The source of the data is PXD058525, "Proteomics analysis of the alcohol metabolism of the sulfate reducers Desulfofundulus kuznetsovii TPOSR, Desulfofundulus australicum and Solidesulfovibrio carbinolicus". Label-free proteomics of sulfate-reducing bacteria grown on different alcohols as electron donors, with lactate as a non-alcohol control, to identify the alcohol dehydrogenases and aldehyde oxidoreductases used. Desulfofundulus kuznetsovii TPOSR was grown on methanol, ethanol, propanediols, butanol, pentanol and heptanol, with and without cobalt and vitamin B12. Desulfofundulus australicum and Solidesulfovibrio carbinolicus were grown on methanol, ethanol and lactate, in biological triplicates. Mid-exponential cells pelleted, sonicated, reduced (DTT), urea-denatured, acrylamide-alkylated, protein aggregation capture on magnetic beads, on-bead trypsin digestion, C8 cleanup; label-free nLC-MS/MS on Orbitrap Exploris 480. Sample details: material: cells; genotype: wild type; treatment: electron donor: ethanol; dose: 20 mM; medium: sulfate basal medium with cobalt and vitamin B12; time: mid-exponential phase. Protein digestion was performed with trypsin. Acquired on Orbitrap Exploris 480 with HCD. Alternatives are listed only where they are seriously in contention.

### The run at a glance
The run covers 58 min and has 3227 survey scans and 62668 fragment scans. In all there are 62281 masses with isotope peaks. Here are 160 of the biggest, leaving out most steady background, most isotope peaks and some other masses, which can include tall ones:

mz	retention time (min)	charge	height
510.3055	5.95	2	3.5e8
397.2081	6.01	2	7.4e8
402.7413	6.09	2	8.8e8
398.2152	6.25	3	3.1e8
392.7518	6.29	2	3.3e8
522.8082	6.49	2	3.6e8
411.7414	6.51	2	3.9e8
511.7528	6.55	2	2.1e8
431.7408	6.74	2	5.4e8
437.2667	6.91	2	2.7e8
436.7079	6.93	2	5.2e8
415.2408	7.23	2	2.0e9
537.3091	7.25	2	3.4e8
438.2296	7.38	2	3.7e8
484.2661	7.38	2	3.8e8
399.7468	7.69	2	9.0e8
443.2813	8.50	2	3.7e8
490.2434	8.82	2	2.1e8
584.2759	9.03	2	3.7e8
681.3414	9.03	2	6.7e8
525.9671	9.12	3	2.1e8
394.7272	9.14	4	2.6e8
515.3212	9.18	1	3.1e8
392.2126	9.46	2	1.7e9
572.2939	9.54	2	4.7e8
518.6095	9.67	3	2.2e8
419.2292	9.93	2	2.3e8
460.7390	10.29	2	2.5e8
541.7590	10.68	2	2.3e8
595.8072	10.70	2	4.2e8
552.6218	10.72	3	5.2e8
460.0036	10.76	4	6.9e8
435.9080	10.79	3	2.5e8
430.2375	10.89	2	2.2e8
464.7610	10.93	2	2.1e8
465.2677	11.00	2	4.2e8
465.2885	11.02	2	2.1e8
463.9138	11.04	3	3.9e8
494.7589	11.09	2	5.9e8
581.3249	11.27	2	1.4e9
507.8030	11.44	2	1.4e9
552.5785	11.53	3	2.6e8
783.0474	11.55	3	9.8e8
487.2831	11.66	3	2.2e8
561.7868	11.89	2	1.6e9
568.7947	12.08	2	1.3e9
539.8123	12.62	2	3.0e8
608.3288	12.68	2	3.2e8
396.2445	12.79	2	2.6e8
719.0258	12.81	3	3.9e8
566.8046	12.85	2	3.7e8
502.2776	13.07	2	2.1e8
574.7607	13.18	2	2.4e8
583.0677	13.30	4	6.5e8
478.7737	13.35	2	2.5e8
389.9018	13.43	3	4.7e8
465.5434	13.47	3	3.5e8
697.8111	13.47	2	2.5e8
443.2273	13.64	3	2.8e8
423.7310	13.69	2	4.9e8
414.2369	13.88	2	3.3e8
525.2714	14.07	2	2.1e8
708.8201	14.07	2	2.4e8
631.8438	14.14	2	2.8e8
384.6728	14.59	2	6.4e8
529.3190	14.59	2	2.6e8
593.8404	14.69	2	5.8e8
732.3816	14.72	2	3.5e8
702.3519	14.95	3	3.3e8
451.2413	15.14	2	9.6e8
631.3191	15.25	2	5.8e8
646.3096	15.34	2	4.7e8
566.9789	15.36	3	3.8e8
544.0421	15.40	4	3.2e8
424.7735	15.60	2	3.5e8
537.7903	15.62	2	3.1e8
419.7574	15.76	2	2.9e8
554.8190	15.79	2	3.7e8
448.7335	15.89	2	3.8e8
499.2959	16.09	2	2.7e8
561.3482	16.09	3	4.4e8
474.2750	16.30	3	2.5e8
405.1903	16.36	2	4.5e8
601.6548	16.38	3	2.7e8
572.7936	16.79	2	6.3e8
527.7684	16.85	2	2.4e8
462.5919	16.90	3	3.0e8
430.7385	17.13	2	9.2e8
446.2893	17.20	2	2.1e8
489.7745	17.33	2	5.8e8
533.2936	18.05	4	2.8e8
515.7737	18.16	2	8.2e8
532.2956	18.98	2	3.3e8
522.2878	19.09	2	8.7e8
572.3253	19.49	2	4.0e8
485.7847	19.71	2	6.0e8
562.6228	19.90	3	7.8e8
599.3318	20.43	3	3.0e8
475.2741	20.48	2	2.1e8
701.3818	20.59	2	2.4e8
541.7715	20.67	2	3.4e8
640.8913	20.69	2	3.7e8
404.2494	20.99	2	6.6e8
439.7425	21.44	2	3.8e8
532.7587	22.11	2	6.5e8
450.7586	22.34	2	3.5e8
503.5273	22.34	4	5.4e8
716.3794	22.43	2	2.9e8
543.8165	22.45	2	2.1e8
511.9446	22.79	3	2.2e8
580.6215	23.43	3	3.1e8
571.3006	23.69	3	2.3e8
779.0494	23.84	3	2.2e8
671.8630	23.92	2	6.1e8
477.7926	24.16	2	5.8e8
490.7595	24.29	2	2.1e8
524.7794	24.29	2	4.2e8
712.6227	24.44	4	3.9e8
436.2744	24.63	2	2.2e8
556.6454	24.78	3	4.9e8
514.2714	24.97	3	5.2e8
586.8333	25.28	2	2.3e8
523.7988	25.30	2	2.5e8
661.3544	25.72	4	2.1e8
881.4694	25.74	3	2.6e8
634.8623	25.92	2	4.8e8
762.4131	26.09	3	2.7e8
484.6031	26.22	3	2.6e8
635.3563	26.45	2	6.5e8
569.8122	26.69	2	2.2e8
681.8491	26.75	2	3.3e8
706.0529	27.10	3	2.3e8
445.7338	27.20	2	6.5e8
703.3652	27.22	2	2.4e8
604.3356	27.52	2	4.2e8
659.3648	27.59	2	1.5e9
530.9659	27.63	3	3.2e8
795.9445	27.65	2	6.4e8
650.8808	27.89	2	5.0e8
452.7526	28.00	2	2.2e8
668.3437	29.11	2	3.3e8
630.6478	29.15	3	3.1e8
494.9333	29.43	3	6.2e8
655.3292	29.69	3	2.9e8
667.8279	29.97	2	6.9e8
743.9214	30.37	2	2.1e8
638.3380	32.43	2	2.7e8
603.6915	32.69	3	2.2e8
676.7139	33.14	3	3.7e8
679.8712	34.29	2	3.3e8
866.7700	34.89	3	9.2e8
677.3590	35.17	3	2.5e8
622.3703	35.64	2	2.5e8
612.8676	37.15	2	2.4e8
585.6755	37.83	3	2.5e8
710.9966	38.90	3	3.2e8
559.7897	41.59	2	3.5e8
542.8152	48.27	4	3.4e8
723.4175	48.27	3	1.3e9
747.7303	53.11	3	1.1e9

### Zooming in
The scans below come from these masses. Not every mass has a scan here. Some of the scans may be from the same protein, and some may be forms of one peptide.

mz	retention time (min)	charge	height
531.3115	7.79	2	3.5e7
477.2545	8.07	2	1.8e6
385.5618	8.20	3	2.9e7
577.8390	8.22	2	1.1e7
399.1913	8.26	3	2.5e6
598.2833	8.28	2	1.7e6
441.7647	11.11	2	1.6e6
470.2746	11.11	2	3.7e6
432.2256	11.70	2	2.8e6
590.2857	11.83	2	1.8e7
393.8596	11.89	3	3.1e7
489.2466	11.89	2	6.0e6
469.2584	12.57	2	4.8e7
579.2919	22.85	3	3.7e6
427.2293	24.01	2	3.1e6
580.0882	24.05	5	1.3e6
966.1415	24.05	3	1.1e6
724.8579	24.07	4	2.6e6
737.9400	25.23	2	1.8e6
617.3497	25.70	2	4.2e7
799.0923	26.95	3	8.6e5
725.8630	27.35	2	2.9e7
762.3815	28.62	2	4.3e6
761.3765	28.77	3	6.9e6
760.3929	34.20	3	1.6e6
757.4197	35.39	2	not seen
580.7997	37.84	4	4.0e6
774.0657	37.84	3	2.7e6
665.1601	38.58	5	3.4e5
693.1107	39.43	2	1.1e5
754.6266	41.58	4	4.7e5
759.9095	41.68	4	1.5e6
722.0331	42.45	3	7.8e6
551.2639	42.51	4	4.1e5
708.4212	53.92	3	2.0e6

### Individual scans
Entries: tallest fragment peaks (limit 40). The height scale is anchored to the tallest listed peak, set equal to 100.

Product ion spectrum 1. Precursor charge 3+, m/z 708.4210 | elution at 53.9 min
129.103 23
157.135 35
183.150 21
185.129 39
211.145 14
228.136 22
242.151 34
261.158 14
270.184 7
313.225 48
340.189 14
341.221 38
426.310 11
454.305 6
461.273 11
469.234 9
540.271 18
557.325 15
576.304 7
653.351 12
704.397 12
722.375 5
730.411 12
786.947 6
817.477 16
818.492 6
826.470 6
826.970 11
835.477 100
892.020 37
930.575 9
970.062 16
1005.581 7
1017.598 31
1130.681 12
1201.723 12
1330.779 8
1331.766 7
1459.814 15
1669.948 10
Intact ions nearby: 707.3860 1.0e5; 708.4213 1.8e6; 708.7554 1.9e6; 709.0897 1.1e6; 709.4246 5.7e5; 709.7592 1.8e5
Peptide: LAGVLPIEEAISLLKDSINK
Assignment confidence: 0.99
From: Pyruvate:ferredoxin oxidoreductase (nifJ, A0A4P6HK05, Solidesulfovibrio carbinolicus)
Peak annotations: 261.158 = y2, 461.273 = y4, 576.304 = y5, 704.397 = y6, 817.477 = y7, 930.575 = y8, 1017.598 = y9, 1130.681 = y10, 1201.723 = y11, 1330.779 = y12, 1459.814 = y13, 730.411 = y13²⁺, 786.947 = y14²⁺, 1669.948 = y15, 835.477 = y15²⁺, 892.020 = y16²⁺, 970.062 = y18²⁺, 1005.581 = y19²⁺, 185.129 = b2, 242.151 = b3, 341.221 = b4, 454.305 = b5, 129.103 = y1-H2O, 557.325 = y10-NH3²⁺, 826.470 = y15-H2O²⁺, 826.970 = y15-NH3²⁺, 157.135 = a2, 313.225 = a4, 426.310 = a5, 183.150 = internal-LP-CO, 211.145 = internal-LP, 228.136 = internal-IN, 270.184 = internal-GVL, 340.189 = internal-PIE, 469.234 = internal-PIEE, 540.271 = internal-PIEEA, 653.351 = internal-PIEEAI

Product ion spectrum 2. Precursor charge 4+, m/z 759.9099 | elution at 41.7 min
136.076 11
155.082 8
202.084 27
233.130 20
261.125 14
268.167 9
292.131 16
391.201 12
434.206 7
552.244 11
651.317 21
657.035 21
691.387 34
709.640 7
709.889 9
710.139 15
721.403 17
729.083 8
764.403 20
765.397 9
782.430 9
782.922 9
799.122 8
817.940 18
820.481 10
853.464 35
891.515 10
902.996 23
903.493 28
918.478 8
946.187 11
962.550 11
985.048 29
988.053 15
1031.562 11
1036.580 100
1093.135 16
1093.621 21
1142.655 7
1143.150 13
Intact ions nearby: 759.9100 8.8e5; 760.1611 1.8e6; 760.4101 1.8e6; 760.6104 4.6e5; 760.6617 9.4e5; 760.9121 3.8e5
Peptide: SNPYYQVLPGIVAAQMDKVAAVTGRPYK
Assignment confidence: 0.90
From: Pyruvate:ferredoxin oxidoreductase (nifJ, A0A4P6HK05, Solidesulfovibrio carbinolicus)
Peak annotations: 721.403 = y6, 820.481 = y7, 891.515 = y8, 962.550 = y9, 782.430 = y14²⁺, 817.940 = y15²⁺, 853.464 = y16²⁺, 902.996 = y17²⁺, 988.053 = y19²⁺, 1036.580 = y20²⁺, 691.387 = y20³⁺, 1093.135 = y21²⁺, 729.083 = y21³⁺, 1142.655 = y22²⁺, 709.640 = y26⁴⁺, 202.084 = b2, 709.889 = y13-NH3²⁺, 155.082 = internal-PG, 233.130 = internal-PY-CO, 261.125 = internal-PY, 268.167 = internal-LPG, 292.131 = internal-YQ, 391.201 = internal-YQV, 651.317 = internal-PYYQV, 764.403 = internal-PYYQVL, 136.076 = Imm-Y, 903.493 = y17²⁺+i, 1143.150 = y22²⁺+i

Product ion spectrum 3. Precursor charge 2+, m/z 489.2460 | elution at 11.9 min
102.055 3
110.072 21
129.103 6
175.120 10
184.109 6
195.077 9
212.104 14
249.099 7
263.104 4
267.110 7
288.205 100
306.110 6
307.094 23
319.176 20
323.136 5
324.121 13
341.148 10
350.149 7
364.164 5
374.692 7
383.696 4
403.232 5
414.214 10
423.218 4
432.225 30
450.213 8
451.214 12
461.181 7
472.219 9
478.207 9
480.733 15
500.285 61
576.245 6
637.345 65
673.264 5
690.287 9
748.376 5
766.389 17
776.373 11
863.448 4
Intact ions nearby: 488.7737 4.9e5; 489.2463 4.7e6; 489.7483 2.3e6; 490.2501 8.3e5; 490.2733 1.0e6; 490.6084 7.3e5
Peptide: NPEHPDLR
Assignment confidence: 0.99
From: Pyruvate:ferredoxin oxidoreductase (nifJ, A0A4P6HK05, Solidesulfovibrio carbinolicus)
Peak annotations: 175.120 = y1, 288.205 = y2, 403.232 = y3, 500.285 = y4, 637.345 = y5, 319.176 = y5²⁺, 766.389 = y6, 383.696 = y6²⁺, 863.448 = y7, 432.225 = y7²⁺, 212.104 = b2, 341.148 = b3, 478.207 = b4, 690.287 = b6, 748.376 = y6-H2O, 374.692 = y6-H2O²⁺, 423.218 = y7-H2O²⁺, 195.077 = b2-NH3, 323.136 = b3-H2O, 324.121 = b3-NH3, 461.181 = b4-NH3, 673.264 = b6-NH3, 184.109 = a2, 450.213 = a4, 480.733 = precursor-NH3²⁺, 249.099 = internal-EH-H2O, 267.110 = internal-EH, 350.149 = internal-HPD, 364.164 = internal-PEH, 576.245 = internal-PEHPD, 102.055 = Imm-E, 110.072 = Imm-H

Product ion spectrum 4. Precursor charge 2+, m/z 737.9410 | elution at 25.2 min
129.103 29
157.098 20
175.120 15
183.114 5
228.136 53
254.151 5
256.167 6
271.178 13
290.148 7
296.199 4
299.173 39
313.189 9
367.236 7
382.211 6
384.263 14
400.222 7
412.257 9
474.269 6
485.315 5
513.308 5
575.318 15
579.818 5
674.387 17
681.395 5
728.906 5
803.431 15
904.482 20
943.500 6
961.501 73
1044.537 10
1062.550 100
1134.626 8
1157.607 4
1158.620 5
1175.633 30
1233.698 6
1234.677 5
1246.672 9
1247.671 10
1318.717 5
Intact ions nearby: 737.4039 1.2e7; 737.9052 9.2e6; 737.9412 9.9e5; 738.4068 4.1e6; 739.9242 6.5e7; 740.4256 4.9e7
Peptide: IKVYNIDAVAIGAK
Assignment confidence: 0.60
From: Pyruvate:ferredoxin oxidoreductase (nifJ, A0A4P6HK05, Solidesulfovibrio carbinolicus), if the peptide is right
Peak annotations: 1134.626 = y11, 1233.698 = y12, 681.395 = y13²⁺, 129.103 = y1-H2O
Probably mixed in: GVAALTGTEVTAIDR [z=2] - 157.098 = b2, 175.120 = y1, 228.136 = b3, 290.148 = y2, 299.173 = b4, 412.257 = b5, 474.269 = y4, 575.318 = y5, 674.387 = y6, 803.431 = y7, 961.501 = y9, 1062.550 = y10, 1175.633 = y11, 1246.672 = y12

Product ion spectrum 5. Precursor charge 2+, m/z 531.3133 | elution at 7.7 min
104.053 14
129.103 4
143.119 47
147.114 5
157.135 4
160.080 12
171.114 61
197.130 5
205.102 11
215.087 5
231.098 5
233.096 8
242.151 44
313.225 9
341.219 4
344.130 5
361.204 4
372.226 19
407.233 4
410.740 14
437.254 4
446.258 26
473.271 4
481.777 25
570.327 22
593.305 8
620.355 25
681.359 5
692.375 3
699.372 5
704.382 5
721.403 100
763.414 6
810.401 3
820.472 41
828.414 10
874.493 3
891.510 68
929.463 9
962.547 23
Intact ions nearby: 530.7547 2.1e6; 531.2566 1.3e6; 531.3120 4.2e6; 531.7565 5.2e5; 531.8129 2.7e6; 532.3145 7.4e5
Against scan 2, the neutral mass is about 1975.00 Da lighter. The peaks in common include scan 2's y6, y7, y8 and y9.
Peptide: VAAVTGRPYK
Assignment confidence: 0.99
From: Pyruvate:ferredoxin oxidoreductase (nifJ, A0A4P6HK05, Solidesulfovibrio carbinolicus)
Peak annotations: 147.114 = y1, 407.233 = y3, 620.355 = y5, 721.403 = y6, 361.204 = y6²⁺, 820.472 = y7, 410.740 = y7²⁺, 891.510 = y8, 446.258 = y8²⁺, 962.547 = y9, 481.777 = y9²⁺, 171.114 = b2, 242.151 = b3, 341.219 = b4, 129.103 = y1-H2O, 704.382 = y6-NH3, 437.254 = y8-H2O²⁺, 143.119 = a2, 313.225 = a4
Probably mixed in: MTEEPTPAGK [z=2] - 233.096 = b2, 372.226 = y4, 473.271 = y5, 570.327 = y6, 699.372 = y7, 828.414 = y8, 929.463 = y9

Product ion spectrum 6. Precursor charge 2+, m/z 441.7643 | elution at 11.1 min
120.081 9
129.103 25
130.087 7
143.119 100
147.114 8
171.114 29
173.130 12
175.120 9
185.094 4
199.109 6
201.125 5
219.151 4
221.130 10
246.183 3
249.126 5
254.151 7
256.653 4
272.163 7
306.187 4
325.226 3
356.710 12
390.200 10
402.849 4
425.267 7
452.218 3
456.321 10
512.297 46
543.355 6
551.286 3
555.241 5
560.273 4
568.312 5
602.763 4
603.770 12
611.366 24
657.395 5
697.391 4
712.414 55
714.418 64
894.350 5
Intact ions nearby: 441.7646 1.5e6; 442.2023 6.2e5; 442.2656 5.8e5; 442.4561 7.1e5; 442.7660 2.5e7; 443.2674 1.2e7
Peptide: GITVSHLR
Assignment confidence: 0.98
From: Pyruvate:ferredoxin oxidoreductase (nifJ, A0A4P6HK05, Solidesulfovibrio carbinolicus)
Peak annotations: 175.120 = y1, 425.267 = y3, 512.297 = y4, 256.653 = y4²⁺, 611.366 = y5, 306.187 = y5²⁺, 712.414 = y6, 356.710 = y6²⁺, 171.114 = b2, 272.163 = b3, 254.151 = b3-H2O, 143.119 = a2, 173.130 = internal-TV-CO, 201.125 = internal-TV

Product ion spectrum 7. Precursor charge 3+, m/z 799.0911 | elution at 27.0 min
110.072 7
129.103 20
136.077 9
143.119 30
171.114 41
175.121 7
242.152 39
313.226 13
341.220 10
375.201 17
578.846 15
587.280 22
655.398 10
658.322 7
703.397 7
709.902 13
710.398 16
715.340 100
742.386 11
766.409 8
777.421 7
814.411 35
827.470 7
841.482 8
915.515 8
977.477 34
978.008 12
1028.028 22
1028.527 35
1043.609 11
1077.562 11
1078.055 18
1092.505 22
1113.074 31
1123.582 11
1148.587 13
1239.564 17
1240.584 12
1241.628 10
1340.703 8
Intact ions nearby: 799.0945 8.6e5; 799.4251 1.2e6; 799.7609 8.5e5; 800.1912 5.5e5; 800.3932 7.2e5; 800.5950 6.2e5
Relative to scan 5, the neutral mass is about 1333.64 Da heavier. Recurring here: scan 5's b2, b3 and b4. Shifted by that mass, divided by the ion's charge: scan 5's y6²⁺ to 1028.028 (y18²⁺ here), y7²⁺ to 1077.562 (y19²⁺ here), y8²⁺ to 1113.074 (y20²⁺ here), y9²⁺ to 1148.587 (y21²⁺ here).
Peptide: VAAVTGRPYKLFDYVGAPDAER
Assignment confidence: 0.99
From: Pyruvate:ferredoxin oxidoreductase (nifJ, A0A4P6HK05, Solidesulfovibrio carbinolicus)
Peak annotations: 175.121 = y1, 375.201 = y3, 587.280 = y5, 658.322 = y6, 715.340 = y7, 814.411 = y8, 977.477 = y9, 1092.505 = y10, 1239.564 = y11, 1028.028 = y18²⁺, 1077.562 = y19²⁺, 1113.074 = y20²⁺, 742.386 = y20³⁺, 1148.587 = y21²⁺, 171.114 = b2, 242.152 = b3, 341.220 = b4, 655.398 = b7, 915.515 = b9, 1043.609 = b10, 578.846 = b11²⁺, 709.902 = b13²⁺, 143.119 = a2, 313.226 = a4, 136.077 = Imm-Y, 710.398 = b13²⁺+i, 1028.527 = y18²⁺+i, 1078.055 = y19²⁺+i

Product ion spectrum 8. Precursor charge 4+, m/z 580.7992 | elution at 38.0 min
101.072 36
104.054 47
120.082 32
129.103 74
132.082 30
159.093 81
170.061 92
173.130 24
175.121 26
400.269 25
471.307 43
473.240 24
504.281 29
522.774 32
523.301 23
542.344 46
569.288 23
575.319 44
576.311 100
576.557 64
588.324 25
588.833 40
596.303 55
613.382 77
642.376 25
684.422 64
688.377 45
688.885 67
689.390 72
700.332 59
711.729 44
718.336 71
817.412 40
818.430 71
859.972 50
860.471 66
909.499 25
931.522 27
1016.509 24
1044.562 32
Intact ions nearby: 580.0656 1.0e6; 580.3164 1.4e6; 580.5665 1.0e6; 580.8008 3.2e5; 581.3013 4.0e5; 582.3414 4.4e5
Peptide: EFRPGMVQAIFDNMAAAAPKR
Assignment confidence: 0.99
From: Pyruvate:ferredoxin oxidoreductase (nifJ, A0A4P6HK05, Solidesulfovibrio carbinolicus)
Peak annotations: 175.121 = y1, 400.269 = y3, 471.307 = y4, 542.344 = y5, 613.382 = y6, 684.422 = y7, 522.774 = y10²⁺, 596.303 = y11²⁺, 688.377 = y13²⁺, 718.336 = b6, 817.412 = b7, 473.240 = b8²⁺, 1016.509 = b9, 569.288 = b5-H2O, 700.332 = b6-H2O, 576.311 = precursor-H2O⁴⁺, 576.557 = precursor-NH3⁴⁺, 101.072 = Imm-Q, 104.054 = Imm-M, 120.082 = Imm-F, 688.885 = y13²⁺+i, 689.390 = y13²⁺+2i

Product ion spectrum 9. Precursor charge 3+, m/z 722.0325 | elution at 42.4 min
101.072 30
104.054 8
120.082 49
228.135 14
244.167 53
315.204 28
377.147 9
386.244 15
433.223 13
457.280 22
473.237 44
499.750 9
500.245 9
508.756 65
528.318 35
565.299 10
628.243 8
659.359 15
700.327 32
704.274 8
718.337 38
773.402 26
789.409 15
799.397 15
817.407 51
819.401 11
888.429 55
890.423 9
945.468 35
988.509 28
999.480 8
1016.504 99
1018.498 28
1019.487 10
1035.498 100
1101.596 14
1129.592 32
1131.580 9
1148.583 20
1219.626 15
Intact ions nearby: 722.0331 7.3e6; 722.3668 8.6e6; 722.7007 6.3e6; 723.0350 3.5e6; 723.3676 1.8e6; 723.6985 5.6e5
Against scan 8, this peptide measures about 156.09 Da lighter. The peaks in common include scan 8's b6, b7, b8²⁺ and b9. Moved by the same mass: scan 8's y5 to 386.244 (y4 here), y6 to 457.280 (y5 here), y7 to 528.318 (y6 here).
Peptide: EFRPGMVQAIFDNMAAAAPK
Assignment confidence: 0.99
From: Pyruvate:ferredoxin oxidoreductase (nifJ, A0A4P6HK05, Solidesulfovibrio carbinolicus)
Peak annotations: 244.167 = y2, 315.204 = y3, 386.244 = y4, 457.280 = y5, 528.318 = y6, 659.359 = y7, 773.402 = y8, 888.429 = y9, 1035.498 = y10, 1148.583 = y11, 1219.626 = y12, 433.223 = b3, 718.337 = b6, 817.407 = b7, 945.468 = b8, 473.237 = b8²⁺, 1016.504 = b9, 508.756 = b9²⁺, 1129.592 = b10, 565.299 = b10²⁺, 700.327 = b6-H2O, 799.397 = b7-H2O, 999.480 = b9-NH3, 499.750 = b9-H2O²⁺, 500.245 = b9-NH3²⁺, 789.409 = a7, 988.509 = a9, 1101.596 = a10, 228.135 = internal-VQ, 377.147 = internal-FDN, 101.072 = Imm-Q, 104.054 = Imm-M, 120.082 = Imm-F

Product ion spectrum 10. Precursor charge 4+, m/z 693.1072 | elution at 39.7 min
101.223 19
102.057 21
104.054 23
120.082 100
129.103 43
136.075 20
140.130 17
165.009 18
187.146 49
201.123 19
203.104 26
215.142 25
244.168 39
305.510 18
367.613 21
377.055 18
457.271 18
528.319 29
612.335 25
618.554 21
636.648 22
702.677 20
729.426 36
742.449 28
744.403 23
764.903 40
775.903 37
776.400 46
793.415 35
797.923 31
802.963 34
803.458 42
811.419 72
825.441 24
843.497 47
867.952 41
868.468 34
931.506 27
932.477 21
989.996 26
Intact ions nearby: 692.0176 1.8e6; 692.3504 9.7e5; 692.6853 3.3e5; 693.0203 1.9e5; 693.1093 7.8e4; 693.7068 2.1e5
Relative to scan 9, this peptide measures about 605.32 Da heavier. Recurring here: scan 9's y2 and y6. Shifted by that mass, divided by the ion's charge: that scan's b8²⁺ to 775.903 (b14²⁺ here), b9²⁺ to 811.419 (b15²⁺ here), b10²⁺ to 867.952 (b16²⁺ here).
Peptide: YGLGSKEFRPGMVQAIFDNMAAAAPK
Assignment confidence: 0.60
From: Pyruvate:ferredoxin oxidoreductase (nifJ, A0A4P6HK05, Solidesulfovibrio carbinolicus), if the peptide is right
Peak annotations: 244.168 = y2, 528.319 = y6, 775.903 = b14²⁺, 811.419 = b15²⁺, 867.952 = b16²⁺, 129.103 = y1-H2O, 932.477 = b17-H2O²⁺, 989.996 = b18-H2O²⁺, 102.057 = Imm-E, 104.054 = Imm-M, 120.082 = Imm-F, 136.075 = Imm-Y, 776.400 = b14²⁺+i

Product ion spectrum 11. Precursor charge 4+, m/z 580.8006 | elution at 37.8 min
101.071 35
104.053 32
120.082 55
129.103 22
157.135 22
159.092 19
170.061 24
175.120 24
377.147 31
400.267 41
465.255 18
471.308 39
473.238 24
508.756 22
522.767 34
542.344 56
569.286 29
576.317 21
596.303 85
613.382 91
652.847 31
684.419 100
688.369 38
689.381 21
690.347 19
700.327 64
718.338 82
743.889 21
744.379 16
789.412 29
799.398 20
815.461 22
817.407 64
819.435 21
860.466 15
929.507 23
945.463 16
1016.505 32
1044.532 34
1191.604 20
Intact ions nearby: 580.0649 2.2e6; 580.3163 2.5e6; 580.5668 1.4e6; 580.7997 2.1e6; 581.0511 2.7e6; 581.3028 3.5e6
Same precursor as scan 8 and at about the same time. Shared peaks include that scan's y3, y4, y5, y6, y7, y10²⁺, y11²⁺ and y13²⁺.
Peptide: EFRPGMVQAIFDNMAAAAPKR
Assignment confidence: 0.99
From: Pyruvate:ferredoxin oxidoreductase (nifJ, A0A4P6HK05, Solidesulfovibrio carbinolicus)
Peak annotations: 175.120 = y1, 400.267 = y3, 471.308 = y4, 542.344 = y5, 613.382 = y6, 684.419 = y7, 815.461 = y8, 929.507 = y9, 465.255 = y9²⁺, 1044.532 = y10, 522.767 = y10²⁺, 1191.604 = y11, 596.303 = y11²⁺, 652.847 = y12²⁺, 688.369 = y13²⁺, 718.338 = b6, 817.407 = b7, 945.463 = b8, 473.238 = b8²⁺, 1016.505 = b9, 508.756 = b9²⁺, 743.889 = y14-NH3²⁺, 569.286 = b5-H2O, 700.327 = b6-H2O, 799.398 = b7-H2O, 690.347 = a6, 789.412 = a7, 377.147 = internal-FDN, 101.071 = Imm-Q, 104.053 = Imm-M, 120.082 = Imm-F

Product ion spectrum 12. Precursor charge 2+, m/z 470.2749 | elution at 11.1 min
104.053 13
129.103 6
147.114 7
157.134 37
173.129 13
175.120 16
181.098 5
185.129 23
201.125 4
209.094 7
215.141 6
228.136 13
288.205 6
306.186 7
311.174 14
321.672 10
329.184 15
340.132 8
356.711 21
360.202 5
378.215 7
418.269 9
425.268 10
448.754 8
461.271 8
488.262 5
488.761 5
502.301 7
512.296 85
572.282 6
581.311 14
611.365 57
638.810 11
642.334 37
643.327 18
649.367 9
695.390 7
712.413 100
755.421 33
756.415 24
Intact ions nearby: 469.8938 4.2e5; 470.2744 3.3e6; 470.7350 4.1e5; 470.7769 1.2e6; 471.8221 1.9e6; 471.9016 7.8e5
Compared with scan 6, the neutral mass is about 57.02 Da heavier. The two peak together, so the shorter may have broken off the longer in the ion source. Recurring here: scan 6's y1, y3, y4, y5, y5²⁺, y6 and y6²⁺. Shifted by that mass: scan 6's b2 to 228.136 (b3 here), b3 to 329.184 (b4 here).
Peptide: GGITVSHLR
Assignment confidence: 0.99
From: Pyruvate:ferredoxin oxidoreductase (nifJ, A0A4P6HK05, Solidesulfovibrio carbinolicus)
Peak annotations: 175.120 = y1, 288.205 = y2, 425.268 = y3, 512.296 = y4, 611.365 = y5, 306.186 = y5²⁺, 712.413 = y6, 356.711 = y6²⁺, 228.136 = b3, 329.184 = b4, 695.390 = y6-NH3, 311.174 = b4-H2O, 461.271 = precursor-H2O²⁺, 173.129 = internal-TV-CO, 201.125 = internal-TV, 215.141 = internal-IT

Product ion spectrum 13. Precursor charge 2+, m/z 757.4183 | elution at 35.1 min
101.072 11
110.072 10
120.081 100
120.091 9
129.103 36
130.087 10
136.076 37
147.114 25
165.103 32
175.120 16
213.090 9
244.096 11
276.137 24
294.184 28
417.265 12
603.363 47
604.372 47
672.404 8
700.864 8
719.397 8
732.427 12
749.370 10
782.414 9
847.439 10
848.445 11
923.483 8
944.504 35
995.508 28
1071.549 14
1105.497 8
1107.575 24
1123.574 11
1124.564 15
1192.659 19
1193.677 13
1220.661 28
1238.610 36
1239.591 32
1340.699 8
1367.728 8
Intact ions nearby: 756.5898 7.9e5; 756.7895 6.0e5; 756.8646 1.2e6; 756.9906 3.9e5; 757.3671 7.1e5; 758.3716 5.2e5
Peptide: LFRPFAPDYLFK
Assignment confidence: 0.99
From: Pyruvate:ferredoxin oxidoreductase (nifJ, A0A4P6HK05, Solidesulfovibrio carbinolicus)
Peak annotations: 147.114 = y1, 294.184 = y2, 782.414 = y6, 417.265 = b3, 732.427 = b6, 944.504 = b8, 1107.575 = b9, 1220.661 = b10, 1367.728 = b11, 129.103 = y1-H2O, 130.087 = y1-NH3, 1192.659 = a10, 213.090 = internal-PD, 120.081 = Imm-F, 136.076 = Imm-Y

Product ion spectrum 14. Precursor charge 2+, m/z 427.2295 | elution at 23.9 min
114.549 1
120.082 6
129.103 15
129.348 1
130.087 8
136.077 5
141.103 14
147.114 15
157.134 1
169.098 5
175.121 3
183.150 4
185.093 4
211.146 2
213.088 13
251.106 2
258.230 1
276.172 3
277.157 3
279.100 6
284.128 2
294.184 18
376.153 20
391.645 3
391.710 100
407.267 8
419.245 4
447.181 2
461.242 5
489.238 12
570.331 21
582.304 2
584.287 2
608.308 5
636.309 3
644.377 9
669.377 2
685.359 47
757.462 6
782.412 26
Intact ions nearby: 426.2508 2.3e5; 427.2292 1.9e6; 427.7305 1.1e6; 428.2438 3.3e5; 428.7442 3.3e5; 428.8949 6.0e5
Against scan 13, this peptide measures about 660.38 Da lighter. Recurring here: that scan's y1, y2 and y6. Shifted by that mass: that scan's b8 to 284.128 (b3 here).
Peptide: APDYLFK
Assignment confidence: 0.99
From: Pyruvate:ferredoxin oxidoreductase (nifJ, A0A4P6HK05, Solidesulfovibrio carbinolicus)
Peak annotations: 147.114 = y1, 294.184 = y2, 407.267 = y3, 570.331 = y4, 685.359 = y5, 782.412 = y6, 391.710 = y6²⁺, 169.098 = b2, 284.128 = b3, 129.103 = y1-H2O, 130.087 = y1-NH3, 276.172 = y2-H2O, 277.157 = y2-NH3, 141.103 = a2, 185.093 = internal-PD-CO, 213.088 = internal-PD, 251.106 = internal-DY-CO, 279.100 = internal-DY, 376.153 = internal-PDY, 489.238 = internal-PDYL, 636.309 = internal-PDYLF, 120.082 = Imm-F, 136.077 = Imm-Y

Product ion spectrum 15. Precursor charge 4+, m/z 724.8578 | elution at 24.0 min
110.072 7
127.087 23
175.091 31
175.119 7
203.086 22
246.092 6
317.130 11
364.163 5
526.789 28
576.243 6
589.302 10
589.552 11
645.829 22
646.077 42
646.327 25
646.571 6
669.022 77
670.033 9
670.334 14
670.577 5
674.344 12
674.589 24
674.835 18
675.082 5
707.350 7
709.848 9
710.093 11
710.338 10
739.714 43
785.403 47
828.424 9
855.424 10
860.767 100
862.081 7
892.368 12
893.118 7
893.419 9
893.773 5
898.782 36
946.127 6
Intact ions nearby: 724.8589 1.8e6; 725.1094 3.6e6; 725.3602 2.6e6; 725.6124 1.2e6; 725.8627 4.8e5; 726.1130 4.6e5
Peptide: AMNPEHPDLRGTAQNPDIFFQGRER
Assignment confidence: 0.90
From: Pyruvate:ferredoxin oxidoreductase (nifJ, A0A4P6HK05, Solidesulfovibrio carbinolicus)
Peak annotations: 175.119 = y1, 526.789 = y8²⁺, 669.022 = y17³⁺, 739.714 = y19³⁺, 785.403 = y20³⁺, 828.424 = y21³⁺, 860.767 = y22³⁺, 645.829 = y22⁴⁺, 898.782 = y23³⁺, 203.086 = b2, 317.130 = b3, 892.368 = b8, 175.091 = a2, 246.092 = internal-MN, 364.163 = internal-PEH, 576.243 = internal-PEHPD, 110.072 = Imm-H, 646.077 = y22⁴⁺+i, 646.327 = y22⁴⁺+2i

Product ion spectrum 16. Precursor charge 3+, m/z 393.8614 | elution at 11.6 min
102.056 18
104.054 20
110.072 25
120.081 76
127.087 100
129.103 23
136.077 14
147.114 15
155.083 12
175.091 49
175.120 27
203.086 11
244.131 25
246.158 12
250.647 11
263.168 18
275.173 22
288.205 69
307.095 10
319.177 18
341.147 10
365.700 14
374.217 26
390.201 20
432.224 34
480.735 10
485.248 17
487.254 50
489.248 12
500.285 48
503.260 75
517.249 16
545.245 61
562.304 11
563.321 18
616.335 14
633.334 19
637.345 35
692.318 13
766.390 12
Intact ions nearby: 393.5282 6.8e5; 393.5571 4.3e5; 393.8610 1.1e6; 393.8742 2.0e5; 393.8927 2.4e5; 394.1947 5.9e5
Relative to scan 3, the neutral mass is about 202.08 Da heavier. The two peak together, so the shorter may have broken off the longer in the ion source. The peaks in common include scan 3's y1, y2, y4, y5, y5²⁺, y6 and y7²⁺.
Peptide: AMNPEHPDLR
Assignment confidence: 0.99
From: Pyruvate:ferredoxin oxidoreductase (nifJ, A0A4P6HK05, Solidesulfovibrio carbinolicus)
Peak annotations: 175.120 = y1, 288.205 = y2, 500.285 = y4, 250.647 = y4²⁺, 637.345 = y5, 319.177 = y5²⁺, 766.390 = y6, 432.224 = y7²⁺, 489.248 = y8²⁺, 203.086 = b2, 480.735 = y8-NH3²⁺, 175.091 = a2, 341.147 = internal-NPE, 102.056 = Imm-E, 104.054 = Imm-M, 110.072 = Imm-H

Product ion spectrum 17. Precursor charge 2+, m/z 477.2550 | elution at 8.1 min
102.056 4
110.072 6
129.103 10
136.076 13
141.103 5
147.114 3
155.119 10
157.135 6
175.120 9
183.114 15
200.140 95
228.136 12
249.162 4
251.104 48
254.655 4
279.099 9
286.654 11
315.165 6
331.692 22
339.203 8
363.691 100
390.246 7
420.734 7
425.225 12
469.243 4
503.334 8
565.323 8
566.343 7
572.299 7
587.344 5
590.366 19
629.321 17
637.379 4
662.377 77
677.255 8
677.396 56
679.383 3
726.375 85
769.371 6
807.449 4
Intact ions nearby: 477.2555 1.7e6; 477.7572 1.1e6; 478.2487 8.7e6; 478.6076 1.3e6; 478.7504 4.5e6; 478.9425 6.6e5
Peptide: NLPGHM[Oxidation]LR
Assignment confidence: 0.95
From: Pyruvate:ferredoxin oxidoreductase (nifJ, A0A4P6HK05, Solidesulfovibrio carbinolicus)
Peak annotations: 175.120 = y1, 572.299 = y4, 286.654 = y4²⁺, 629.321 = y5, 315.165 = y5²⁺, 726.375 = y6, 363.691 = y6²⁺, 228.136 = b2, 254.655 = y4-CH4SO²⁺, 565.323 = y5-CH4SO, 662.377 = y6-CH4SO, 331.692 = y6-CH4SO²⁺, 200.140 = a2, 110.072 = Imm-H
Probably mixed in: DYSSISKR [z=2] - 279.099 = b2, 390.246 = y3, 503.334 = y4, 590.366 = y5, 677.396 = y6

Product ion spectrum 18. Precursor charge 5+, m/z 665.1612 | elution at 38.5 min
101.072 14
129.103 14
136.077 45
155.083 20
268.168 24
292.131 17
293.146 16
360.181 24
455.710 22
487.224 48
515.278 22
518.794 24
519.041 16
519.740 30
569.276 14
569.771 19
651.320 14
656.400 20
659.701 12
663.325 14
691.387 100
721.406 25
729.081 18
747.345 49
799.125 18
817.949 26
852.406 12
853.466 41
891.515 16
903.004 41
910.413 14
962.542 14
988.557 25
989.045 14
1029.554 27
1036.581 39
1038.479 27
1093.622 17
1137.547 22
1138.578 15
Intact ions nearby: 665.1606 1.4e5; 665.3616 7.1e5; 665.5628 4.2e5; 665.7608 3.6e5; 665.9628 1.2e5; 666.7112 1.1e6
Against scan 2, the neutral mass is about 285.16 Da heavier. Recurring here: scan 2's y8, y9, y15²⁺, y16²⁺, y17²⁺, y20²⁺, y20³⁺ and y21³⁺.
Peptide: ERSNPYYQVLPGIVAAQMDKVAAVTGRPYK
Assignment confidence: 0.90
From: Pyruvate:ferredoxin oxidoreductase (nifJ, A0A4P6HK05, Solidesulfovibrio carbinolicus)
Peak annotations: 721.406 = y6, 891.515 = y8, 962.542 = y9, 817.949 = y15²⁺, 853.466 = y16²⁺, 903.004 = y17²⁺, 1036.581 = y20²⁺, 691.387 = y20³⁺, 729.081 = y21³⁺, 487.224 = b4, 747.345 = b6, 910.413 = b7, 455.710 = b7²⁺, 1038.479 = b8, 519.740 = b8²⁺, 1137.547 = b9, 569.276 = b9²⁺, 129.103 = y1-H2O, 155.083 = internal-PG, 268.168 = internal-LPG, 292.131 = internal-YQ, 651.320 = internal-PYYQV, 101.072 = Imm-Q, 136.077 = Imm-Y

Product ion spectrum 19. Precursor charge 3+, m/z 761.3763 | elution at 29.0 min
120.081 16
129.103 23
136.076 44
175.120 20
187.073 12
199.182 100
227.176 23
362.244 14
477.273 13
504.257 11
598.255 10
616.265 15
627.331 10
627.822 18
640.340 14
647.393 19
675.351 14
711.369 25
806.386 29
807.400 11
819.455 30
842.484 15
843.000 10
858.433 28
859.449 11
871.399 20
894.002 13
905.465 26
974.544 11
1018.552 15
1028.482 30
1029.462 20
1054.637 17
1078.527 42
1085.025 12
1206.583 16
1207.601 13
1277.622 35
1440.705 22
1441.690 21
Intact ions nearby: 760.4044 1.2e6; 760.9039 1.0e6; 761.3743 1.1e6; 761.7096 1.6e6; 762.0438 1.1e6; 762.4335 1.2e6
Peptide: IIGDNTDLYAQGYFAYDSKK
Assignment confidence: 0.99
From: Pyruvate:ferredoxin oxidoreductase (nifJ, A0A4P6HK05, Solidesulfovibrio carbinolicus)
Peak annotations: 362.244 = y3, 477.273 = y4, 640.340 = y5, 711.369 = y6, 858.433 = y7, 1078.527 = y9, 1206.583 = y10, 1277.622 = y11, 1440.705 = y12, 1028.482 = y18²⁺, 1085.025 = y19²⁺, 227.176 = b2, 129.103 = y1-H2O, 199.182 = a2, 120.081 = Imm-F, 136.076 = Imm-Y

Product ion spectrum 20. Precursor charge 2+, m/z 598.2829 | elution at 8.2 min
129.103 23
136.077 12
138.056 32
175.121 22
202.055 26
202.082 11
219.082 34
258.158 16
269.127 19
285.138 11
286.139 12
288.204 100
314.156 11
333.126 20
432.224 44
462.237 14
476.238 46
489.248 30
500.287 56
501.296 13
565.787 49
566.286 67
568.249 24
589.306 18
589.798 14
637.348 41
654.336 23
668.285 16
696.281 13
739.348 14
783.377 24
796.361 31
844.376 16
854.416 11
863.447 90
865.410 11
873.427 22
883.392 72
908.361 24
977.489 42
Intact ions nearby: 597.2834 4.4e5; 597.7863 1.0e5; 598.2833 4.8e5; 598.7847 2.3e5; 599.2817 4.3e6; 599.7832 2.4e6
Compared with scan 16, this peptide measures about 15.99 Da heavier. The peaks in common include that scan's y1, y2, y4, y5, y7²⁺ and y8²⁺. Moved by the same mass: scan 16's b2 to 219.082.
Peptide: AM[Oxidation]NPEHPDLR
Assignment confidence: 0.99
From: Pyruvate:ferredoxin oxidoreductase (nifJ, A0A4P6HK05, Solidesulfovibrio carbinolicus)
Peak annotations: 175.121 = y1, 288.204 = y2, 500.287 = y4, 637.348 = y5, 863.447 = y7, 432.224 = y7²⁺, 977.489 = y8, 489.248 = y8²⁺, 219.082 = b2, 333.126 = b3, 696.281 = b6, 908.361 = b8, 269.127 = b3-CH4SO, 668.285 = a6, 566.286 = precursor-CH4SO²⁺

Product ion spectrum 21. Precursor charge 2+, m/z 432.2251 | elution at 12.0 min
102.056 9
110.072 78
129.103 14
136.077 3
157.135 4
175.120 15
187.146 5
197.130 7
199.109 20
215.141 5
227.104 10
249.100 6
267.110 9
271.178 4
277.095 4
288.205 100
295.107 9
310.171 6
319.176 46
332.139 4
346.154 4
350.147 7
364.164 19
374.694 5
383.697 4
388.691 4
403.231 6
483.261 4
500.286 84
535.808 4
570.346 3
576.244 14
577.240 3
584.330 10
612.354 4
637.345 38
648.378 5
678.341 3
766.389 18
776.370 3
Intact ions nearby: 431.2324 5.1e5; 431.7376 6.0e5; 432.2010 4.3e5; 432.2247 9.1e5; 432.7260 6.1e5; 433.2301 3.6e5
Relative to scan 3, this peptide measures about 114.04 Da lighter. The peaks in common include scan 3's y1, y2, y3, y4, y5, y5²⁺, y6 and y6²⁺. Moved by the same mass: that scan's b3 to 227.104 (b2 here), b4 to 364.164 (b3 here), b6 to 576.244 (b5 here).
Peptide: PEHPDLR
Assignment confidence: 0.99
From: Pyruvate:ferredoxin oxidoreductase (nifJ, A0A4P6HK05, Solidesulfovibrio carbinolicus)
Peak annotations: 175.120 = y1, 288.205 = y2, 403.231 = y3, 500.286 = y4, 637.345 = y5, 319.176 = y5²⁺, 766.389 = y6, 383.697 = y6²⁺, 227.104 = b2, 364.164 = b3, 576.244 = b5, 271.178 = y2-NH3, 483.261 = y4-NH3, 310.171 = y5-H2O²⁺, 374.694 = y6-H2O²⁺, 346.154 = b3-H2O, 199.109 = a2, 249.100 = internal-EH-H2O, 267.110 = internal-EH, 350.147 = internal-HPD, 102.056 = Imm-E, 110.072 = Imm-H

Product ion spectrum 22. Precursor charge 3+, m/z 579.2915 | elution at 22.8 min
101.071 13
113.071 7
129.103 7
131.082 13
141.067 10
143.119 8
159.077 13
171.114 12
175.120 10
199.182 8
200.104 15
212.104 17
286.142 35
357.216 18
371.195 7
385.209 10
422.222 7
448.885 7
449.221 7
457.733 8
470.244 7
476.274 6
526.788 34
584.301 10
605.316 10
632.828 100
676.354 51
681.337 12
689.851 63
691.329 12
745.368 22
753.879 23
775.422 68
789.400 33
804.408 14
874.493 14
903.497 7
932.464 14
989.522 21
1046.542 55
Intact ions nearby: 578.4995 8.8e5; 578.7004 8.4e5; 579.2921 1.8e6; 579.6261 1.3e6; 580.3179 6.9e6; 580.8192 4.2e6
Peptide: GTAQNPDIFFQGRER
Assignment confidence: 0.99
From: Pyruvate:ferredoxin oxidoreductase (nifJ, A0A4P6HK05, Solidesulfovibrio carbinolicus)
Peak annotations: 175.120 = y1, 470.244 = y7²⁺, 526.788 = y8²⁺, 584.301 = y9²⁺, 632.828 = y10²⁺, 689.851 = y11²⁺, 753.879 = y12²⁺, 789.400 = y13²⁺, 159.077 = b2, 681.337 = y11-NH3²⁺, 745.368 = y12-NH3²⁺, 141.067 = b2-H2O, 212.104 = b3-H2O, 131.082 = a2, 200.104 = internal-AQ, 101.071 = Imm-Q

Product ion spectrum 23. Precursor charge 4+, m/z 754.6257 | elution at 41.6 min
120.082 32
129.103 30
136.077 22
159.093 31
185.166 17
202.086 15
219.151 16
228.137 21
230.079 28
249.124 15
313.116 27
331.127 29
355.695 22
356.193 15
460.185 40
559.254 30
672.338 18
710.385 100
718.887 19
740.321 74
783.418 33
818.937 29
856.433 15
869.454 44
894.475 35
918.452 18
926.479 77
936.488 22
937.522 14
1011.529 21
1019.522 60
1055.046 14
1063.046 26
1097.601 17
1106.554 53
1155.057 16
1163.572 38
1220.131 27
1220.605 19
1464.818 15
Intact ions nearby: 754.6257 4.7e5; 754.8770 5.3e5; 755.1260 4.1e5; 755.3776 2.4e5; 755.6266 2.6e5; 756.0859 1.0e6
Peptide: DGGTFVLNSSWNTAEELEKNLPGHMLR
Assignment confidence: 0.99
From: Pyruvate:ferredoxin oxidoreductase (nifJ, A0A4P6HK05, Solidesulfovibrio carbinolicus)
Peak annotations: 710.385 = y6, 355.695 = y6²⁺, 937.522 = y8, 718.887 = y12²⁺, 783.418 = y13²⁺, 818.937 = y14²⁺, 869.454 = y15²⁺, 926.479 = y16²⁺, 1019.522 = y17²⁺, 1063.046 = y18²⁺, 1106.554 = y19²⁺, 1163.572 = y20²⁺, 1220.131 = y21²⁺, 230.079 = b3, 331.127 = b4, 1155.057 = y20-NH3²⁺, 313.116 = b4-H2O, 460.185 = b5-H2O, 559.254 = b6-H2O, 672.338 = b7-H2O, 202.086 = a3, 228.137 = internal-LN, 249.124 = internal-TF, 120.082 = Imm-F, 159.093 = Imm-W

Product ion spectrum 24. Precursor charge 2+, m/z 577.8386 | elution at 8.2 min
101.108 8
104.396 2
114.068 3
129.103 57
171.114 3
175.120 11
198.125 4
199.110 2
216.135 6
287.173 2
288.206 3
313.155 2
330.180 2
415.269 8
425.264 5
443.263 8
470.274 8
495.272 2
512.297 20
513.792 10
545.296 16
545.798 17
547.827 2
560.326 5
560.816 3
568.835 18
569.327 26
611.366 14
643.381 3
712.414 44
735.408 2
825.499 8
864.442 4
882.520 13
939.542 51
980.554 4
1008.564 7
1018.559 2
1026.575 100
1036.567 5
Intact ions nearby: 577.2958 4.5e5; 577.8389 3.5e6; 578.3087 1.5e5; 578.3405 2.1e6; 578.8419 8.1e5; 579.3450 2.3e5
Compared with scan 12, this peptide measures about 215.13 Da heavier. The peaks in common include scan 12's y1, y2, y3, y4, y5 and y6. Moved by the same mass: scan 12's b3 to 443.263 (b5 here).
Peptide: KSGGITVSHLR
Assignment confidence: 0.99
From: Pyruvate:ferredoxin oxidoreductase (nifJ, A0A4P6HK05, Solidesulfovibrio carbinolicus)
Peak annotations: 175.120 = y1, 288.206 = y2, 425.264 = y3, 512.297 = y4, 611.366 = y5, 712.414 = y6, 825.499 = y7, 882.520 = y8, 939.542 = y9, 470.274 = y9²⁺, 1026.575 = y10, 513.792 = y10²⁺, 216.135 = b2, 330.180 = b4, 443.263 = b5, 643.381 = b7, 980.554 = b10, 495.272 = y4-NH3, 1008.564 = y10-H2O, 198.125 = b2-H2O, 199.110 = b2-NH3, 313.155 = b4-NH3, 101.108 = a1, 415.269 = a5, 568.835 = precursor-H2O²⁺, 569.327 = precursor-NH3²⁺, 171.114 = internal-GI

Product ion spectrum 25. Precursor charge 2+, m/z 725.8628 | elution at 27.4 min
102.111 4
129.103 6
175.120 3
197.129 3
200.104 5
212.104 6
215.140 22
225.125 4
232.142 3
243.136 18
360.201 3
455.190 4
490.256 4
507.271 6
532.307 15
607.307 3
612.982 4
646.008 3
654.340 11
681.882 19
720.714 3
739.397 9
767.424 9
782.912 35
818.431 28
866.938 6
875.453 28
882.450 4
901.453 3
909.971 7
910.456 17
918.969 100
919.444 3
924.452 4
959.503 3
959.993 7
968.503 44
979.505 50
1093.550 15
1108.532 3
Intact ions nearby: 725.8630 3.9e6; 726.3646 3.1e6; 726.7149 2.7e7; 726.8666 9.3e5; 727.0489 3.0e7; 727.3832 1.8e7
Peptide: GTAQNPDIFFQGR
Assignment confidence: 0.99
From: Pyruvate:ferredoxin oxidoreductase (nifJ, A0A4P6HK05, Solidesulfovibrio carbinolicus)
Peak annotations: 175.120 = y1, 232.142 = y2, 360.201 = y3, 507.271 = y4, 654.340 = y5, 767.424 = y6, 882.450 = y7, 979.505 = y8, 490.256 = y8²⁺, 1093.550 = y9, 212.104 = b3-H2O, 455.190 = b5-NH3

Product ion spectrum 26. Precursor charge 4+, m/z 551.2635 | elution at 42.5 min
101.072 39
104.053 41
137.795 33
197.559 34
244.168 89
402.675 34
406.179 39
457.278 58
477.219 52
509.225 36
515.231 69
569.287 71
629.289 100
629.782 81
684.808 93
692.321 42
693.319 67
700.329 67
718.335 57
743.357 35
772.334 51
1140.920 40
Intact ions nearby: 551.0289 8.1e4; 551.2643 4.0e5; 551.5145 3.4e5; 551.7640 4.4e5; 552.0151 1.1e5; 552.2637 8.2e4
Peptide: EFRPGMVQAIFDNMAAAAPK plus a calcium ion in place of two protons (+37.947 Da), site not determined
Assignment confidence: 0.40
From: Pyruvate:ferredoxin oxidoreductase (nifJ, A0A4P6HK05, Solidesulfovibrio carbinolicus), if the peptide is right
Peak annotations: 244.168 = y2, 457.278 = y5, 629.289 = y12²⁺, 693.319 = y13²⁺, 718.335 = b6, 772.334 = b13²⁺, 684.808 = y13-NH3²⁺, 569.287 = b5-H2O, 700.329 = b6-H2O, 101.072 = Imm-Q, 104.053 = Imm-M

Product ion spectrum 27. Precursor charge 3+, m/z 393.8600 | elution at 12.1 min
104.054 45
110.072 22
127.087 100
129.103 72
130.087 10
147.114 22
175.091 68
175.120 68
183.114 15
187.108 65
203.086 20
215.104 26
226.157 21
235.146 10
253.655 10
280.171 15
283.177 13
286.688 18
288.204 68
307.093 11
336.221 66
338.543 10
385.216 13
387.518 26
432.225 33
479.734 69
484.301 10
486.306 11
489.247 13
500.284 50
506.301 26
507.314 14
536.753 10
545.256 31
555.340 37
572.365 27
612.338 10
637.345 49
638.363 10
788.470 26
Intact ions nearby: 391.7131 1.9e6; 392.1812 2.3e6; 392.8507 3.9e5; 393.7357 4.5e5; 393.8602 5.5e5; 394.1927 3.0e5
The same precursor as scan 16. Recurring here: scan 16's b2, y1, y2, y4, y5, y7²⁺ and y8²⁺.
Peptide: AMNPEHPDLR
Assignment confidence: 0.99
From: Pyruvate:ferredoxin oxidoreductase (nifJ, A0A4P6HK05, Solidesulfovibrio carbinolicus)
Peak annotations: 175.120 = y1, 288.204 = y2, 500.284 = y4, 637.345 = y5, 432.225 = y7²⁺, 489.247 = y8²⁺, 203.086 = b2, 175.091 = a2, 104.054 = Imm-M, 110.072 = Imm-H

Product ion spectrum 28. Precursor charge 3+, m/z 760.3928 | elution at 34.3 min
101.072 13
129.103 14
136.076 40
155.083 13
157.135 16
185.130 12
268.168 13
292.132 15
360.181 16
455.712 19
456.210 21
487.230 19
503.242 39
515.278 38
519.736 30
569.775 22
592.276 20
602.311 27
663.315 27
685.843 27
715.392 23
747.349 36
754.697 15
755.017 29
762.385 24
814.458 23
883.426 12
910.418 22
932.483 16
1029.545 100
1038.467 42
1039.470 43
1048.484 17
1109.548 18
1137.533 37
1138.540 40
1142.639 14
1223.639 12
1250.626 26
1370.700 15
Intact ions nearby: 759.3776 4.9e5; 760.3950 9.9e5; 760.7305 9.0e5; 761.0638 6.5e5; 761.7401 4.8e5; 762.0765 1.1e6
Relative to scan 18, this peptide measures about 1042.61 Da lighter. The peaks in common include scan 18's b4, b6, b7, b7²⁺, b8, b8²⁺ and b9. Shifted by that mass, divided by the ion's charge: that scan's y20²⁺ to 515.278 (y10²⁺ here).
Peptide: ERSNPYYQVLPGIVAAQMDK
Assignment confidence: 0.99
From: Pyruvate:ferredoxin oxidoreductase (nifJ, A0A4P6HK05, Solidesulfovibrio carbinolicus)
Peak annotations: 592.276 = y5, 663.315 = y6, 762.385 = y7, 932.483 = y9, 1029.545 = y10, 515.278 = y10²⁺, 1142.639 = y11, 487.230 = b4, 747.349 = b6, 910.418 = b7, 455.712 = b7²⁺, 1038.467 = b8, 519.736 = b8²⁺, 1137.533 = b9, 1250.626 = b10, 129.103 = y1-H2O, 1109.548 = a9, 155.083 = internal-PG, 268.168 = internal-LPG, 292.132 = internal-YQ, 101.072 = Imm-Q, 136.076 = Imm-Y, 456.210 = b7²⁺+i, 1039.470 = b8+i, 1138.540 = b9+i

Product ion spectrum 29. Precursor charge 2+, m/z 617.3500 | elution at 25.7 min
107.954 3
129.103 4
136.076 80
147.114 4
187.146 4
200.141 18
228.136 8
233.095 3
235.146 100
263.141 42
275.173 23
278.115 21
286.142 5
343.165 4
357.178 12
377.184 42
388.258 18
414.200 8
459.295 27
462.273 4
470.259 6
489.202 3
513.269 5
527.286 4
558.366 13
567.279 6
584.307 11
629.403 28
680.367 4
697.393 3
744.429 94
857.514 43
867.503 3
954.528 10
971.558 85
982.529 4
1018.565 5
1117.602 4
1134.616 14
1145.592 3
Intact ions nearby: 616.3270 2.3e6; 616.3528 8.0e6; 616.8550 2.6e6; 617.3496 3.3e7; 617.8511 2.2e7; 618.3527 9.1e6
Peptide: VYNIDAVAIGAK
Assignment confidence: 0.99
From: Pyruvate:ferredoxin oxidoreductase (nifJ, A0A4P6HK05, Solidesulfovibrio carbinolicus)
Peak annotations: 147.114 = y1, 275.173 = y3, 388.258 = y4, 459.295 = y5, 558.366 = y6, 629.403 = y7, 744.429 = y8, 857.514 = y9, 971.558 = y10, 1134.616 = y11, 263.141 = b2, 377.184 = b3, 129.103 = y1-H2O, 200.141 = y2-H2O, 954.528 = y10-NH3, 1117.602 = y11-NH3, 235.146 = a2, 228.136 = internal-NI, 278.115 = internal-YN, 286.142 = internal-DAV, 343.165 = internal-NID, 357.178 = internal-DAVA, 414.200 = internal-NIDA, 136.076 = Imm-Y

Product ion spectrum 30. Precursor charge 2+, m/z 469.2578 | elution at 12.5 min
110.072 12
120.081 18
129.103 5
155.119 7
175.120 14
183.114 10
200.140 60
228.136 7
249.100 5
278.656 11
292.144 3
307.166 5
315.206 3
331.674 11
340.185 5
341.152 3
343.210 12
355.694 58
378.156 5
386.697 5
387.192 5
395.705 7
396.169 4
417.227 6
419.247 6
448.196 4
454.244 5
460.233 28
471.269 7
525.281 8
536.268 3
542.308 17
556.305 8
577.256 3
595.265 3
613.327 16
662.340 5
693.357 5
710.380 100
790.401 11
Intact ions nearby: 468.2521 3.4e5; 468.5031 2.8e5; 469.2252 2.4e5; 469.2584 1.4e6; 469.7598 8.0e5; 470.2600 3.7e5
Against scan 17, the neutral mass is about 15.99 Da lighter. Recurring here: that scan's b2 and y1. Moved by the same mass, divided by the ion's charge: that scan's y4 to 556.305, y4²⁺ to 278.656, y5 to 613.327, y5²⁺ to 307.166, y6 to 710.380.
Peptide: NLPGHMLR
Assignment confidence: 0.99
From: Pyruvate:ferredoxin oxidoreductase (nifJ, A0A4P6HK05, Solidesulfovibrio carbinolicus)
Peak annotations: 175.120 = y1, 419.247 = y3, 556.305 = y4, 278.656 = y4²⁺, 613.327 = y5, 307.166 = y5²⁺, 710.380 = y6, 355.694 = y6²⁺, 228.136 = b2, 693.357 = y6-NH3, 200.140 = a2, 292.144 = internal-PGH, 536.268 = internal-PGHML, 110.072 = Imm-H

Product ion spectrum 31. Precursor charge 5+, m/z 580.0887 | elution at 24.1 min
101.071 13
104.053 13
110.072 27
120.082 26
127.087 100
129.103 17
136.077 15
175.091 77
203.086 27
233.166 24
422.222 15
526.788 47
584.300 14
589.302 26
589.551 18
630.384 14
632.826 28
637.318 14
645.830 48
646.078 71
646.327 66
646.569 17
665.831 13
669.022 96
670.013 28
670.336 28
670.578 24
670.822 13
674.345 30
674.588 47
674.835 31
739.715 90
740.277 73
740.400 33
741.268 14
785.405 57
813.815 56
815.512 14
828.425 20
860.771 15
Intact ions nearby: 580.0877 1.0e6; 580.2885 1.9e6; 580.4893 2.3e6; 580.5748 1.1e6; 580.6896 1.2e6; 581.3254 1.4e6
The same neutral mass as scan 15, at another charge and at about the same time. The peaks in common include that scan's b2, y8²⁺, y17³⁺, y19³⁺, y20³⁺, y21³⁺ and y22³⁺.
Peptide: AMNPEHPDLRGTAQNPDIFFQGRER
Assignment confidence: 0.90
From: Pyruvate:ferredoxin oxidoreductase (nifJ, A0A4P6HK05, Solidesulfovibrio carbinolicus)
Peak annotations: 526.788 = y8²⁺, 584.300 = y9²⁺, 632.826 = y10²⁺, 422.222 = y10³⁺, 669.022 = y17³⁺, 739.715 = y19³⁺, 785.405 = y20³⁺, 828.425 = y21³⁺, 860.771 = y22³⁺, 203.086 = b2, 175.091 = a2, 101.071 = Imm-Q, 104.053 = Imm-M, 110.072 = Imm-H, 120.082 = Imm-F

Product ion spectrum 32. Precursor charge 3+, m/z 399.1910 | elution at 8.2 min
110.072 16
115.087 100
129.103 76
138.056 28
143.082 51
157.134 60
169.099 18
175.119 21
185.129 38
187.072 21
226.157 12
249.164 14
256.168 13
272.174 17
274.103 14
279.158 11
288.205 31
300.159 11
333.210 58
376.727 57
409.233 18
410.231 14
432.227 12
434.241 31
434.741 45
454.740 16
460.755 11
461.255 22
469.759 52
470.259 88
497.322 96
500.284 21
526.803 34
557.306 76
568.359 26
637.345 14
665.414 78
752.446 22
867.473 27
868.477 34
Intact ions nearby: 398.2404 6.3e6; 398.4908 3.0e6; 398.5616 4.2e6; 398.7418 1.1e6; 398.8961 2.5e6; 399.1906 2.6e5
The same neutral mass as scan 20, at another charge and at about the same time. The peaks in common include scan 20's y1, y2, y4, y5 and y7²⁺.
Peptide: AM[Oxidation]NPEHPDLR
Assignment confidence: 0.90
From: Pyruvate:ferredoxin oxidoreductase (nifJ, A0A4P6HK05, Solidesulfovibrio carbinolicus)
Peak annotations: 175.119 = y1, 288.205 = y2, 500.284 = y4, 637.345 = y5, 432.227 = y7²⁺, 110.072 = Imm-H
Probably mixed in: AALADSPAPKPR [z=3] - 143.082 = b2, 256.168 = b3, 272.174 = y2, 497.322 = y4, 568.359 = y5, 665.414 = y6, 752.446 = y7, 867.473 = y8

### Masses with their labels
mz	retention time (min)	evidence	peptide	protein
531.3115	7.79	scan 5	VAAVTGRPYK	nifJ
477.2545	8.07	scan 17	NLPGHM[Oxidation]LR	nifJ
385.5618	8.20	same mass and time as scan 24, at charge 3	KSGGITVSHLR	nifJ
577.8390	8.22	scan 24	KSGGITVSHLR	nifJ
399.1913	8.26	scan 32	AM[Oxidation]NPEHPDLR	nifJ
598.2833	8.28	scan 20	AM[Oxidation]NPEHPDLR	nifJ
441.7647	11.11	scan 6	GITVSHLR	nifJ
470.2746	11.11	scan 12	GGITVSHLR	nifJ
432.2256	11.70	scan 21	PEHPDLR	nifJ
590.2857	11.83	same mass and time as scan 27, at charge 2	AMNPEHPDLR	nifJ
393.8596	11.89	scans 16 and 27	AMNPEHPDLR	nifJ
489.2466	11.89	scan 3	NPEHPDLR	nifJ
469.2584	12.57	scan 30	NLPGHMLR	nifJ
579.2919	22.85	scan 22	GTAQNPDIFFQGRER	nifJ
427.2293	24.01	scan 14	APDYLFK	nifJ
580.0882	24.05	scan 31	AMNPEHPDLRGTAQNPDIFFQGRER	nifJ
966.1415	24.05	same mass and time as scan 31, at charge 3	AMNPEHPDLRGTAQNPDIFFQGRER	nifJ
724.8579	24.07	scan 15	AMNPEHPDLRGTAQNPDIFFQGRER	nifJ
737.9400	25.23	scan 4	IKVYNIDAVAIGAK (uncertain)	nifJ, if the peptide is right
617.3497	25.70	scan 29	VYNIDAVAIGAK	nifJ
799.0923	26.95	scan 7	VAAVTGRPYKLFDYVGAPDAER	nifJ
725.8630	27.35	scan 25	GTAQNPDIFFQGR	nifJ
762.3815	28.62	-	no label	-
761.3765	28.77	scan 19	IIGDNTDLYAQGYFAYDSKK	nifJ
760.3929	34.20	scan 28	ERSNPYYQVLPGIVAAQMDK	nifJ
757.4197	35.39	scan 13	LFRPFAPDYLFK	nifJ
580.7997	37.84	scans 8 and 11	EFRPGMVQAIFDNMAAAAPKR	nifJ
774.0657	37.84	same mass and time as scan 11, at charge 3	EFRPGMVQAIFDNMAAAAPKR	nifJ
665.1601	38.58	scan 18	ERSNPYYQVLPGIVAAQMDKVAAVTGRPYK	nifJ
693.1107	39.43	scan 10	YGLGSKEFRPGMVQAIFDNMAAAAPK (uncertain)	nifJ, if the peptide is right
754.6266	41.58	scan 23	DGGTFVLNSSWNTAEELEKNLPGHMLR	nifJ
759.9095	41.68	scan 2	SNPYYQVLPGIVAAQMDKVAAVTGRPYK	nifJ
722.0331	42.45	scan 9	EFRPGMVQAIFDNMAAAAPK	nifJ
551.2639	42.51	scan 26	EFRPGMVQAIFDNMAAAAPK plus a calcium ion in place of two protons (+37.947 Da), site not determined (only a guess)	nifJ, if the peptide is right
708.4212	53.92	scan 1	LAGVLPIEEAISLLKDSINK	nifJ

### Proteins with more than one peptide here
- Scans 1, 2, 3, 5, 6, 7, 8, 9, 11, 12, 13, 14, 15, 16, 17, 18, 19, 20, 21, 22, 23, 24, 25, 27, 28, 29, 30, 31 and 32: 23 peptides of Pyruvate:ferredoxin oxidoreductase (nifJ, A0A4P6HK05, Solidesulfovibrio carbinolicus). These scans cover residues 207-271, 304-315, 369-389, 440-469, 506-532, 541-552 and 570-589 of its 1213 residues. Scans 4, 10 and 26 may belong here too.